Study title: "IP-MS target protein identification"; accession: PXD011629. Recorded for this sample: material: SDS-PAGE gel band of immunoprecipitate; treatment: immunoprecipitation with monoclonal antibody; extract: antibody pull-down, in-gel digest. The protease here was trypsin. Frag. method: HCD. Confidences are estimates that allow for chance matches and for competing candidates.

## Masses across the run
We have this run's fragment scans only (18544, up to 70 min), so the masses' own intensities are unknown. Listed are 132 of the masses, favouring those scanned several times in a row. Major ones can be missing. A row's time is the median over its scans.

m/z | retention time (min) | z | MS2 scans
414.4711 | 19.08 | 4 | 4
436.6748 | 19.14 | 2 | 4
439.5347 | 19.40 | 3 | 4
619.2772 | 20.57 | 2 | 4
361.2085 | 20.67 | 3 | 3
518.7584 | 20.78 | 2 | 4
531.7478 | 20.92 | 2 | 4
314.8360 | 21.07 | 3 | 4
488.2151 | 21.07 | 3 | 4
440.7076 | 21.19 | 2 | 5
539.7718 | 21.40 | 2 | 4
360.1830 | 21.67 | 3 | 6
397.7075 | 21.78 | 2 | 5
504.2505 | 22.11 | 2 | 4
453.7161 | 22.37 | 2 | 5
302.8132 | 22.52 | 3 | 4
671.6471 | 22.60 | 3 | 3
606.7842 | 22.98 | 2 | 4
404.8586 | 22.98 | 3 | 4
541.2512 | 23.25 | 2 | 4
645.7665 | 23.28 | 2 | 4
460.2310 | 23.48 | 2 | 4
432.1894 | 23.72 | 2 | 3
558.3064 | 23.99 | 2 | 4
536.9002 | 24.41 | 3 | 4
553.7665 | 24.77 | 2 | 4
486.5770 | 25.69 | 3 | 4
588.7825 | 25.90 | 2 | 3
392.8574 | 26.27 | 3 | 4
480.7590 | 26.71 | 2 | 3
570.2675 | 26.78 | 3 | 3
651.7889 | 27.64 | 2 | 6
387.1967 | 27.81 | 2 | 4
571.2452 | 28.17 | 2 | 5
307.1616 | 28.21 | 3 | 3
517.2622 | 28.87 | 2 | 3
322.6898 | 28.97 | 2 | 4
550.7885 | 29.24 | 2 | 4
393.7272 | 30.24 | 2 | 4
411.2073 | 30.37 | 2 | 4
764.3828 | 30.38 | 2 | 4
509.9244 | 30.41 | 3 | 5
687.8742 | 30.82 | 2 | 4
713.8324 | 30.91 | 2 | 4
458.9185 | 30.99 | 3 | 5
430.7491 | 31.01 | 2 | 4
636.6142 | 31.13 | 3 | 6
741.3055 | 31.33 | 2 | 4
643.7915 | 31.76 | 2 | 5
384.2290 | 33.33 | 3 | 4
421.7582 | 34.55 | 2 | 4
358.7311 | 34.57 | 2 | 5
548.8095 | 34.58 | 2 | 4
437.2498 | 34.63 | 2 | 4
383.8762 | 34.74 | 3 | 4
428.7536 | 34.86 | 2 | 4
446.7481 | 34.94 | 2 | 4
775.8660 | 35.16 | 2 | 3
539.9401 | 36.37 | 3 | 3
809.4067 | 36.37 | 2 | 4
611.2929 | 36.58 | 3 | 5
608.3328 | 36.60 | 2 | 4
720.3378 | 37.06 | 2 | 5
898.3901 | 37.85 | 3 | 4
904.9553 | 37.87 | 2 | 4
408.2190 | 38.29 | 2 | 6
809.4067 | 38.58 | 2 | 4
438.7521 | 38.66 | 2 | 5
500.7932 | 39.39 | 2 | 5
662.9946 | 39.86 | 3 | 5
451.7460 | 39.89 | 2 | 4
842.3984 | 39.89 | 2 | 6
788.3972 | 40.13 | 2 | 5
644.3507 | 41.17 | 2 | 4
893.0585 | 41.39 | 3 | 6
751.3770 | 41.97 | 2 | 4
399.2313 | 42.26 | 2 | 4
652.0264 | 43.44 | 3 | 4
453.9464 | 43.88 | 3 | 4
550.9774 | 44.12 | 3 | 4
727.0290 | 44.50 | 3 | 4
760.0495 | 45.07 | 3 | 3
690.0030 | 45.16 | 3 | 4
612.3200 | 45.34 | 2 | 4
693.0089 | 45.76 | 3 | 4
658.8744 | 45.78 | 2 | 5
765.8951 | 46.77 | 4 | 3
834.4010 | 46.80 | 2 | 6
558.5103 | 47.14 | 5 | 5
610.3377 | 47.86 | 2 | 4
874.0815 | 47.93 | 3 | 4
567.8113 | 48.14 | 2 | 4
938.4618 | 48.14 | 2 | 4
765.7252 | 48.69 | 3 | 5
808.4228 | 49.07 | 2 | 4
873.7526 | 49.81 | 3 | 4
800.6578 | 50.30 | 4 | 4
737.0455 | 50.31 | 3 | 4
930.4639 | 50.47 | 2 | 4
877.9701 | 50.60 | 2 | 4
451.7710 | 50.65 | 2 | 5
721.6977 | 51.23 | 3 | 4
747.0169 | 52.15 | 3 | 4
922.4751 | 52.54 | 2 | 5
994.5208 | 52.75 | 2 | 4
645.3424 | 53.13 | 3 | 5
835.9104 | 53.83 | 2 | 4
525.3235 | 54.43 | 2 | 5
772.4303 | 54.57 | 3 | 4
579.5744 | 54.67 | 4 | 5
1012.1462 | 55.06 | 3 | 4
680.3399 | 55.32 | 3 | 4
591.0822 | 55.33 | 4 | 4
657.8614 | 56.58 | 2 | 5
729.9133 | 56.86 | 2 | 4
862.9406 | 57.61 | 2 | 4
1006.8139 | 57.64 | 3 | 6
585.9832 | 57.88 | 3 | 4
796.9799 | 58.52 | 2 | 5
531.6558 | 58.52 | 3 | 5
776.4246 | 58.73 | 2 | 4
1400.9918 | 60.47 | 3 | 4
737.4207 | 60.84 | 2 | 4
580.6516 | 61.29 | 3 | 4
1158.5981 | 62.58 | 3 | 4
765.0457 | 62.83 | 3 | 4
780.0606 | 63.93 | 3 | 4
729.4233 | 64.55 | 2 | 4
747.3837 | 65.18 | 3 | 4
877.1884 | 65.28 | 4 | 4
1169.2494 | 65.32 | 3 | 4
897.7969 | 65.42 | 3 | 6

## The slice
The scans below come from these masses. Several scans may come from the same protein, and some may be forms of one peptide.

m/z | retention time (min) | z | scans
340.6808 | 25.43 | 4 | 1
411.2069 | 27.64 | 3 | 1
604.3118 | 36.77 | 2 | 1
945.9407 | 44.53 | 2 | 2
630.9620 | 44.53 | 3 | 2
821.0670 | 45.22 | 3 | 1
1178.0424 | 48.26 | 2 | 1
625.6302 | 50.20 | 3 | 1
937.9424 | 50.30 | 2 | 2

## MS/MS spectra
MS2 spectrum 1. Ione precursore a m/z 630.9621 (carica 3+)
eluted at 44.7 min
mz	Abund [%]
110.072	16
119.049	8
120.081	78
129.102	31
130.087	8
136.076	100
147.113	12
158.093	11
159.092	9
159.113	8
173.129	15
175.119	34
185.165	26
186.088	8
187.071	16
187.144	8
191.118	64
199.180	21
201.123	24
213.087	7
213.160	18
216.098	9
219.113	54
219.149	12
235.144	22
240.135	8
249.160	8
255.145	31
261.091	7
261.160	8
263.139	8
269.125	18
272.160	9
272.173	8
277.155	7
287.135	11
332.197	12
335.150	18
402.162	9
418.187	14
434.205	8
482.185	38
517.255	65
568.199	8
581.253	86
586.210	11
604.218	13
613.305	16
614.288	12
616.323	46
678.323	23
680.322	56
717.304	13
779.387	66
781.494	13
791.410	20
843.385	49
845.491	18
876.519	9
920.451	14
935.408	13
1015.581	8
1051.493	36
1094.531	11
Plausible peptides:
* AFISGAGESDIYVVM(ox)C(cam)R - 99%
From: Isobutyryl-CoA dehydrogenase, mitochondrial (ACAD8, Q9UKU7, Homo sapiens)
Fragment assignments: {"imm(Y)": 136.08, "y4": 581.25, "imm(F)": 120.08, "y6-CH4SO": 779.39, "y4-CH4SO": 517.26, "a2": 191.12, "y5": 680.32, "b2": 219.11, "y6": 843.39, "y5-CH4SO": 616.32, "y3": 482.19, "y1": 175.12, "internal IS": 201.12, "internal YV-CO": 235.14, "y2": 335.15, "internal GE": 187.07, "internal IS-CO": 173.13, "y3-CH4SO": 418.19, "b10": 935.41, "b3": 332.20, "y9-CH4SO": 1094.53, "y1-NH3": 158.09, "internal SGA": 216.10, "internal FI": 261.16, "internal GAG": 186.09, "internal YV": 263.14, "internal IY-CO": 249.16, "internal IY": 277.16}

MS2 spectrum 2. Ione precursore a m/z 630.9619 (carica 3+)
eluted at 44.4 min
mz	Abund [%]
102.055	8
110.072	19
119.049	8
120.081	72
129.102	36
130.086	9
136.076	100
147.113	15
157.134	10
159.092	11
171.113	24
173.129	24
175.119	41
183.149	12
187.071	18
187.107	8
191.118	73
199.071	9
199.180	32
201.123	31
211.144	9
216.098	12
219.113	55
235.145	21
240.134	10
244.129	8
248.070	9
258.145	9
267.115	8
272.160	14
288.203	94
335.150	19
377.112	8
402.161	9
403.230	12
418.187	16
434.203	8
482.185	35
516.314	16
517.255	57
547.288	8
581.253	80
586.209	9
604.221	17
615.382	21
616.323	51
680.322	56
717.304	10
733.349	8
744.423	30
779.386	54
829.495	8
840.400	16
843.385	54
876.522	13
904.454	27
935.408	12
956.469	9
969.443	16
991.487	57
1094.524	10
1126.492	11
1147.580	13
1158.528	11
Same precursor as scan 1 and at about the same time. Shared peaks include that scan's b2, b10, y1, y2, y3, y4, y5 and y6.
Plausible peptides:
* AFISGAGESDIYVVM(ox)C(cam)R - 99%
From: Isobutyryl-CoA dehydrogenase, mitochondrial (ACAD8, Q9UKU7, Homo sapiens)
Fragment assignments: {"imm(Y)": 136.08, "y4": 581.25, "a2": 191.12, "imm(F)": 120.08, "y4-CH4SO": 517.26, "y5": 680.32, "b2": 219.11, "y6": 843.39, "y6-CH4SO": 779.39, "y5-CH4SO": 616.32, "y1": 175.12, "y3": 482.19, "y2": 335.15, "y3-CH4SO": 418.19, "b10": 935.41, "internal SGA": 216.10, "y9": 1158.53, "internal ISG-H2O": 240.13, "y9-CH4SO": 1094.52, "internal ISG": 258.15, "y7": 956.47, "imm(E)": 102.06, "b8": 733.35, "b6": 547.29}

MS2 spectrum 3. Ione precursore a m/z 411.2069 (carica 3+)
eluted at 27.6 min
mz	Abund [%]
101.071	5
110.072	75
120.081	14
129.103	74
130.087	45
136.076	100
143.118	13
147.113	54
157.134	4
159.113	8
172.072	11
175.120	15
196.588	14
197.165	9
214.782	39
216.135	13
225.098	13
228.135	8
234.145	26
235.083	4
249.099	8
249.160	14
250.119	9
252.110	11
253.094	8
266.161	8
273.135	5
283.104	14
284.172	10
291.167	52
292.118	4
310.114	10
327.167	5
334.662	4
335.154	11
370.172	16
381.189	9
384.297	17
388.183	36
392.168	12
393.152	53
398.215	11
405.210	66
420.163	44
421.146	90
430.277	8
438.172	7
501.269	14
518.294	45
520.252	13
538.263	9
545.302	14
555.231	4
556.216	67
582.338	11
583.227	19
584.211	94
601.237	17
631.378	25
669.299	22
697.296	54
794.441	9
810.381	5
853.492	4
Plausible peptides:
* QGDHYILNGSK - 99%
From: Isobutyryl-CoA dehydrogenase, mitochondrial (ACAD8, Q9UKU7, Homo sapiens)
Fragment assignments: {"imm(Y)": 136.08, "b5-NH3": 584.21, "b4-NH3": 421.15, "imm(H)": 110.07, "y1-H2O": 129.10, "y4": 405.21, "b6-NH3": 697.30, "y1": 147.11, "y3": 291.17, "y5": 518.29, "y1-NH3": 130.09, "b4-H2O": 420.16, "y4-NH3": 388.18, "y2": 234.15, "y6": 631.38, "b5-H2O": 583.23, "b5": 601.24, "y5-NH3": 501.27, "b3-H2O": 283.10, "y2-H2O": 216.14, "internal DH-CO": 225.10, "internal NG": 172.07, "internal GDH": 310.11, "y7": 794.44, "internal DH": 253.09, "internal LN": 228.14, "b4": 438.17, "a1": 101.07, "b7-NH3": 810.38, "b5-H2O 2+": 292.12}

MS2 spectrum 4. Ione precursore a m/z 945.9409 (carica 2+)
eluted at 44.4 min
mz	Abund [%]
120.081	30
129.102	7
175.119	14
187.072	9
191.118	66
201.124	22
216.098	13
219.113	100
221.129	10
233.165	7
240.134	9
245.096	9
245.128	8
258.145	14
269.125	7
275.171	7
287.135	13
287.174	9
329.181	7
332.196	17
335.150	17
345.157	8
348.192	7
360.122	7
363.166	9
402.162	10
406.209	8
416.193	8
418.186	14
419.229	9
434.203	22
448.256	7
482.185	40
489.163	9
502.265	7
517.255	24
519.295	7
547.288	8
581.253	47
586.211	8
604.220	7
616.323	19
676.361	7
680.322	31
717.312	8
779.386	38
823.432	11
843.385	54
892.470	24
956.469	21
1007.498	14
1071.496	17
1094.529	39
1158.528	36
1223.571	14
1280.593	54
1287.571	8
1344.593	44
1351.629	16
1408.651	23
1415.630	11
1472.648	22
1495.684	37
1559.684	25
Same neutral mass as scan 1, in a different charge state and at about the same time. The peaks in common include that scan's b2, b3, y1, y2, y3, y4, y5 and y6.
Plausible peptides:
* AFISGAGESDIYVVM(ox)C(cam)R - 99%
From: Isobutyryl-CoA dehydrogenase, mitochondrial (ACAD8, Q9UKU7, Homo sapiens)
Fragment assignments: {"b2": 219.11, "a2": 191.12, "y11-CH4SO": 1280.59, "y6": 843.39, "y4": 581.25, "y11": 1344.59, "y3": 482.19, "y9-CH4SO": 1094.53, "y6-CH4SO": 779.39, "y14-CH4SO": 1495.68, "y9": 1158.53, "y5": 680.32, "imm(F)": 120.08, "y14": 1559.68, "y4-CH4SO": 517.26, "y7-CH4SO": 892.47, "y13-CH4SO": 1408.65, "internal IS": 201.12, "y13": 1472.65, "y7": 956.47, "y5-CH4SO": 616.32, "y2": 335.15, "y8": 1071.50, "b3": 332.20, "y12-CH4SO": 1351.63, "y1": 175.12, "y3-CH4SO": 418.19, "y8-CH4SO": 1007.50, "y10-CH4SO": 1223.57, "internal ISG": 258.15, "internal SGA": 216.10, "y12": 1415.63, "b4": 419.23, "internal GE": 187.07, "internal ISG-H2O": 240.13, "y10": 1287.57, "b6": 547.29, "internal ISGA": 329.18, "a6": 519.30, "internal FIS": 348.19}

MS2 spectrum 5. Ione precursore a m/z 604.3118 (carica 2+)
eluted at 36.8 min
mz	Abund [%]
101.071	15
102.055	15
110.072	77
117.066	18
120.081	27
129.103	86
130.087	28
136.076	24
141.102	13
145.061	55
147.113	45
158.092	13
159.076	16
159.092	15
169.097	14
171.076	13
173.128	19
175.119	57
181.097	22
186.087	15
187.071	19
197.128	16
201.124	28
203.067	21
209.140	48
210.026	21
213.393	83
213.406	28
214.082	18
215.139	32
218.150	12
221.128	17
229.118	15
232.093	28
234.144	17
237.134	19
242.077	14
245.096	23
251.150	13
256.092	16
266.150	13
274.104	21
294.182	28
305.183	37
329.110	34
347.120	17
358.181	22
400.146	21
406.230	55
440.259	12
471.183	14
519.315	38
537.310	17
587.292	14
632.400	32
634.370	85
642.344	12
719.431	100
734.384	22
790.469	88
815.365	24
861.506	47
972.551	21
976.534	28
Plausible peptides:
* SGSDAASLLTSAK - 99%
From: Isobutyryl-CoA dehydrogenase, mitochondrial (ACAD8, Q9UKU7, Homo sapiens)
Fragment assignments: {"y7": 719.43, "y8": 790.47, "y1-H2O": 129.10, "y4": 406.23, "b2": 145.06, "y9": 861.51, "y1": 147.11, "y5": 519.32, "y3": 305.18, "b4-H2O": 329.11, "y6": 632.40, "y10": 976.53, "y2-NH3": 201.12, "y1-NH3": 130.09, "b3": 232.09, "b5-H2O": 400.15, "internal SDA": 274.10, "a2": 117.07, "b3-H2O": 214.08, "b4": 347.12, "internal SDA-H2O": 256.09, "b6-H2O": 471.18, "y2": 218.15}

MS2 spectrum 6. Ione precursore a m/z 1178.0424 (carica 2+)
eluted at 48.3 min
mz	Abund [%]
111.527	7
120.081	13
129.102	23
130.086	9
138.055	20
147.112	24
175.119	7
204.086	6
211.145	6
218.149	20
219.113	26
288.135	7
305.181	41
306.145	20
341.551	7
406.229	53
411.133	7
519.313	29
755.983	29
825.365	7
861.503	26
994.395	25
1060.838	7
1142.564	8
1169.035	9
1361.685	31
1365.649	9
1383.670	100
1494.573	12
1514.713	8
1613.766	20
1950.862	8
Compared with scan 5, the neutral mass is about 1147.46 Da heavier. Shared peaks include scan 5's y1, y2, y3, y4, y5 and y9. Moved by the same mass: scan 5's b4 to 1494.57 (b14 here).
Plausible peptides:
* FASYC(cam)LTEPGSGSDAASLLTSAK plus a sodium ion in place of a proton (+21.982 Da), site not determined - 90%
From: Isobutyryl-CoA dehydrogenase, mitochondrial (ACAD8, Q9UKU7, Homo sapiens)
Fragment assignments: {"y15": 1383.67, "y4": 406.23, "y3": 305.18, "y5": 519.31, "b2": 219.11, "y9": 861.50, "y1": 147.11, "y1-H2O": 129.10, "b3": 306.15, "y17": 1613.77, "y2": 218.15, "imm(F)": 120.08, "b14": 1494.57, "y1-NH3": 130.09, "parent-H2O 2+": 1169.04, "y15-H2O": 1365.65, "y12": 1142.56, "internal SYC(cam)": 411.13, "b7-H2O": 825.37, "b3-H2O": 288.14}

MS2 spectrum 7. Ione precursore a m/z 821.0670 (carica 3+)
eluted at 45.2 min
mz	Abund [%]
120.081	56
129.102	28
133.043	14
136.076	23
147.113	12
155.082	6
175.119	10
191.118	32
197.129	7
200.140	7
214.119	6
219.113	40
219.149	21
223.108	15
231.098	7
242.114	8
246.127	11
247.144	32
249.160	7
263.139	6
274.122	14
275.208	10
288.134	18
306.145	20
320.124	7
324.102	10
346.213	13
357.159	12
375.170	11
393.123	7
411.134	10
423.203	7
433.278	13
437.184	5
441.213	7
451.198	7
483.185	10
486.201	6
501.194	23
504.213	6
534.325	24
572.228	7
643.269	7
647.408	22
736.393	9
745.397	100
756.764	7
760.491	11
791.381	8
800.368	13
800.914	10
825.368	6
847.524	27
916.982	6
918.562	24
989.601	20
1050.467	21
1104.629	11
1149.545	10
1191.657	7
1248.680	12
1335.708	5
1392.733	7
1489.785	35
Compared with scan 6, this peptide measures about 106.11 Da heavier. Recurring here: that scan's b2, b3 and y1. Shifted by that mass: that scan's y12 to 1248.68 (y13 here), y15 to 1489.79 (y16 here).
Plausible peptides:
* FASYC(cam)LTEPGSGSDAASLLTSAKK - 99%
From: Isobutyryl-CoA dehydrogenase, mitochondrial (ACAD8, Q9UKU7, Homo sapiens)
Fragment assignments: {"y16 2+": 745.40, "imm(F)": 120.08, "b2": 219.11, "y16": 1489.79, "a2": 191.12, "y1-H2O": 129.10, "y8": 847.52, "y5": 534.33, "y9": 918.56, "imm(Y)": 136.08, "internal PGSGSD": 501.19, "y6": 647.41, "y10": 989.60, "b3": 306.15, "b3-H2O": 288.13, "internal C(cam)L": 274.12, "imm(C(cam))": 133.04, "y4": 433.28, "internal C(cam)LT-H2O": 357.16, "y1": 147.11, "y13": 1248.68, "internal C(cam)L-CO": 246.13, "y7": 760.49, "internal C(cam)LT": 375.17, "y11": 1104.63, "y2": 275.21, "internal YC(cam)": 324.10, "internal SYC(cam)": 411.13, "y17-H2O 2+": 800.91, "y16-H2O 2+": 736.39, "internal PGS": 242.11, "y15": 1392.73, "internal AK": 200.14, "internal SYC(cam)-H2O": 393.12, "b4-H2O": 451.20, "internal TE": 231.10, "y12": 1191.66, "b7-H2O": 825.37, "internal C(cam)LTE": 504.21, "internal PG": 155.08, "y19 2+": 916.98, "y14": 1335.71, "internal YC(cam)L": 437.18}

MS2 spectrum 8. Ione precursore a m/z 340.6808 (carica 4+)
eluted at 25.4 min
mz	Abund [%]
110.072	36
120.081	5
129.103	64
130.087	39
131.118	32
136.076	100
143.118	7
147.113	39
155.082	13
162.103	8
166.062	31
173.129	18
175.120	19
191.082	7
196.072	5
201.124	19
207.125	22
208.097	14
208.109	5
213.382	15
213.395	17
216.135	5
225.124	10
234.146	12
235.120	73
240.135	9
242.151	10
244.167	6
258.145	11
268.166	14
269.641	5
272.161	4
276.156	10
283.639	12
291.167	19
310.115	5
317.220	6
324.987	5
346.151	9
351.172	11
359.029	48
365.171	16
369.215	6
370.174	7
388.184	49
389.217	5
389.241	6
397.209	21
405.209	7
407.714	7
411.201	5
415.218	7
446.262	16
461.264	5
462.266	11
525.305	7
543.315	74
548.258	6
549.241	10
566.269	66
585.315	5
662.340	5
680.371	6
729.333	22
Relative to scan 3, this peptide measures about 128.10 Da heavier. Shared peaks include scan 3's y1, y2, y3 and y4. Moved by the same mass: scan 3's b4 to 566.27 (b5 here), b5 to 729.33 (b6 here).
Plausible peptides:
* KQGDHYILNGSK - 99%
From: Isobutyryl-CoA dehydrogenase, mitochondrial (ACAD8, Q9UKU7, Homo sapiens)
Fragment assignments: {"imm(Y)": 136.08, "b5": 566.27, "y1-H2O": 129.10, "y4-NH3": 388.18, "y1": 147.11, "y1-NH3": 130.09, "imm(H)": 110.07, "b6": 729.33, "y3": 291.17, "b6 2+": 365.17, "y2": 234.15, "b5 2+": 283.64, "b5-NH3": 549.24, "b2-NH3": 240.14, "y4": 405.21, "b5-H2O": 548.26, "y2-H2O": 216.14, "internal GDH": 310.12}
Looks chimeric with: LQPHPGLEK (3+), giving b2 242.15, y2 276.16, y3 389.24, y4 446.26, y5 543.32, y6 680.37

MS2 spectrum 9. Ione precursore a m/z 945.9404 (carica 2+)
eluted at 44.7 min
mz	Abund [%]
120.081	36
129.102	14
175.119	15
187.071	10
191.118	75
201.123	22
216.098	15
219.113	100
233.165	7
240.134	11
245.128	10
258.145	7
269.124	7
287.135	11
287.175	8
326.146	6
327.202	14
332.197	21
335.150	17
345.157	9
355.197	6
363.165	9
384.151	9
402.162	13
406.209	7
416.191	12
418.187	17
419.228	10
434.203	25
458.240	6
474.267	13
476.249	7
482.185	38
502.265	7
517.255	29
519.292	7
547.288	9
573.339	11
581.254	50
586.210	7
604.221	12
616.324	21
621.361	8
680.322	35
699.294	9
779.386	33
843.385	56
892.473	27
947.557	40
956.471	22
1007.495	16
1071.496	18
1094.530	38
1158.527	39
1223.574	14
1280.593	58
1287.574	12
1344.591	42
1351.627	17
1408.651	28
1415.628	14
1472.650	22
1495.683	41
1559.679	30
The same precursor as scan 4 and at about the same time. The peaks in common include that scan's y7, y8, y9, y10, y11, y12, y13 and y14.
Plausible peptides:
* AFISGAGESDIYVVM(ox)C(cam)R - 99%
From: Isobutyryl-CoA dehydrogenase, mitochondrial (ACAD8, Q9UKU7, Homo sapiens)
Fragment assignments: {"b2": 219.11, "a2": 191.12, "y11-CH4SO": 1280.59, "y6": 843.39, "y4": 581.25, "y11": 1344.59, "y14-CH4SO": 1495.68, "y9": 1158.53, "y3": 482.19, "y9-CH4SO": 1094.53, "imm(F)": 120.08, "y5": 680.32, "y6-CH4SO": 779.39, "y14": 1559.68, "y4-CH4SO": 517.26, "y13-CH4SO": 1408.65, "y7-CH4SO": 892.47, "internal IS": 201.12, "y13": 1472.65, "y7": 956.47, "b3": 332.20, "y5-CH4SO": 616.32, "y8": 1071.50, "y12-CH4SO": 1351.63, "y3-CH4SO": 418.19, "y2": 335.15, "y8-CH4SO": 1007.50, "internal SGA": 216.10, "y1": 175.12, "y10-CH4SO": 1223.57, "y12": 1415.63, "y10": 1287.57, "internal ISG-H2O": 240.13, "b4": 419.23, "internal GE": 187.07, "b6": 547.29, "internal ISG": 258.15, "b5": 476.25, "a6": 519.29, "b5-H2O": 458.24}

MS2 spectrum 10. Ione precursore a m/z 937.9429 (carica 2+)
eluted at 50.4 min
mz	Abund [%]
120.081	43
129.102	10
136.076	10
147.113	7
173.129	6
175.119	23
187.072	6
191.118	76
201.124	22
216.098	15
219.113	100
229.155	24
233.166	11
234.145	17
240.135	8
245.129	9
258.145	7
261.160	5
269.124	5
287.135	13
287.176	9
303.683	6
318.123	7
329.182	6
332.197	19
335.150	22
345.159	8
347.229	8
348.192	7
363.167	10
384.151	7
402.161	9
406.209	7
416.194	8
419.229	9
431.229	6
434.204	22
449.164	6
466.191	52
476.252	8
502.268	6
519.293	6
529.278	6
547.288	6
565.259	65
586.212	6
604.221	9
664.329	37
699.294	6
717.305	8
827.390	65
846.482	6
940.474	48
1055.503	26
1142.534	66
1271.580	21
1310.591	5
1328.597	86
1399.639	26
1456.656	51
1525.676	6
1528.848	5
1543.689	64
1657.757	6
Relative to scan 2, the neutral mass is about 15.99 Da lighter. Shared peaks include that scan's b2, b6, y1 and y2. Shifted by that mass: that scan's y3 to 466.19, y4 to 565.26, y5 to 664.33, y6 to 827.39, y7 to 940.47.
Plausible peptides:
* AFISGAGESDIYVVMC(cam)R - 99%
From: Isobutyryl-CoA dehydrogenase, mitochondrial (ACAD8, Q9UKU7, Homo sapiens)
Fragment assignments: {"b2": 219.11, "y11": 1328.60, "a2": 191.12, "y9": 1142.53, "y6": 827.39, "y4": 565.26, "y14": 1543.69, "y3": 466.19, "y13": 1456.66, "y7": 940.47, "imm(F)": 120.08, "y5": 664.33, "y8": 1055.50, "y12": 1399.64, "y1": 175.12, "internal IS": 201.12, "y2": 335.15, "y10": 1271.58, "b3": 332.20, "internal SGA": 216.10, "internal FI-CO": 233.17, "imm(Y)": 136.08, "b4": 419.23, "internal ISG-H2O": 240.14, "b5": 476.25, "internal ISG": 258.15, "y2-NH3": 318.12, "internal FIS": 348.19, "y14-H2O": 1525.68, "internal ISGA": 329.18, "y3-NH3": 449.16, "b6": 547.29, "internal IS-CO": 173.13, "internal GE": 187.07, "a6": 519.29, "b6-H2O": 529.28, "internal FI": 261.16, "y11-H2O": 1310.59}

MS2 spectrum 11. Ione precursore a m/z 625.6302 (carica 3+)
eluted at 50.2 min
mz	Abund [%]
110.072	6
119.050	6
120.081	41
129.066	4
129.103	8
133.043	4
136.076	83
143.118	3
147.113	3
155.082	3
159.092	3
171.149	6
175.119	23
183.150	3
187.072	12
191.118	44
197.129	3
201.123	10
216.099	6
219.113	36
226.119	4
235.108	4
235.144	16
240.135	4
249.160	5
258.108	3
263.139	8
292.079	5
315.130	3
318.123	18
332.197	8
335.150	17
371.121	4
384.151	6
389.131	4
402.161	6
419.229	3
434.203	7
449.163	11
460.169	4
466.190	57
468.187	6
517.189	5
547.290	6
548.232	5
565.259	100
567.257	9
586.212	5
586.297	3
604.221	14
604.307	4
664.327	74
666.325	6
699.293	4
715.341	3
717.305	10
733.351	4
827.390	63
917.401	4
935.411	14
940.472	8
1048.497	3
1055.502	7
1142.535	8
The same neutral mass as scan 10, in a different charge state and at about the same time. The peaks in common include that scan's y2, y3, y4, y5, y6, y7, y8 and y9.
Plausible peptides:
* AFISGAGESDIYVVMC(cam)R - 99%
From: Isobutyryl-CoA dehydrogenase, mitochondrial (ACAD8, Q9UKU7, Homo sapiens)
Fragment assignments: {"y4": 565.26, "imm(Y)": 136.08, "y5": 664.33, "y6": 827.39, "y3": 466.19, "a2": 191.12, "imm(F)": 120.08, "b2": 219.11, "y1": 175.12, "y2-NH3": 318.12, "y2": 335.15, "internal YV-CO": 235.14, "b10": 935.41, "internal GE": 187.07, "y3-NH3": 449.16, "internal IS": 201.12, "b3": 332.20, "y9": 1142.54, "internal YV": 263.14, "y7": 940.47, "y8": 1055.50, "b6": 547.29, "internal SGA": 216.10, "internal MC(cam)": 292.08, "y4-NH3": 548.23, "b10-H2O": 917.40, "internal GESD": 389.13, "b8": 733.35, "b7": 604.31, "imm(C(cam))": 133.04, "internal GA": 129.07, "b4": 419.23, "b11": 1048.50, "internal AGE": 258.11, "b8-H2O": 715.34, "internal GAGE": 315.13, "b7-H2O": 586.30}

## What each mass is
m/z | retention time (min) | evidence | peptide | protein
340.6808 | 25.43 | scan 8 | KQGDHYILNGSK | ACAD8
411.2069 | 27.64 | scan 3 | QGDHYILNGSK | ACAD8
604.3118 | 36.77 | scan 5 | SGSDAASLLTSAK | ACAD8
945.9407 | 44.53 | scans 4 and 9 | AFISGAGESDIYVVM(ox)C(cam)R | ACAD8
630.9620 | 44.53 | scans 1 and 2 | AFISGAGESDIYVVM(ox)C(cam)R | ACAD8
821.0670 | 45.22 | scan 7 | FASYC(cam)LTEPGSGSDAASLLTSAKK | ACAD8
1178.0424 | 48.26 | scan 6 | FASYC(cam)LTEPGSGSDAASLLTSAK with a sodium ion in place of a proton (+21.982 Da) (unlocalised) | ACAD8
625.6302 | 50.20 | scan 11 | AFISGAGESDIYVVMC(cam)R | ACAD8
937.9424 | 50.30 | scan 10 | AFISGAGESDIYVVMC(cam)R | ACAD8

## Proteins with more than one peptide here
- Scans 1, 2, 3, 4, 5, 6, 7, 8, 9, 10 and 11: 6 peptides of Isobutyryl-CoA dehydrogenase, mitochondrial (ACAD8, Q9UKU7, Homo sapiens). These scans cover residues 155-206 of its 415 residues.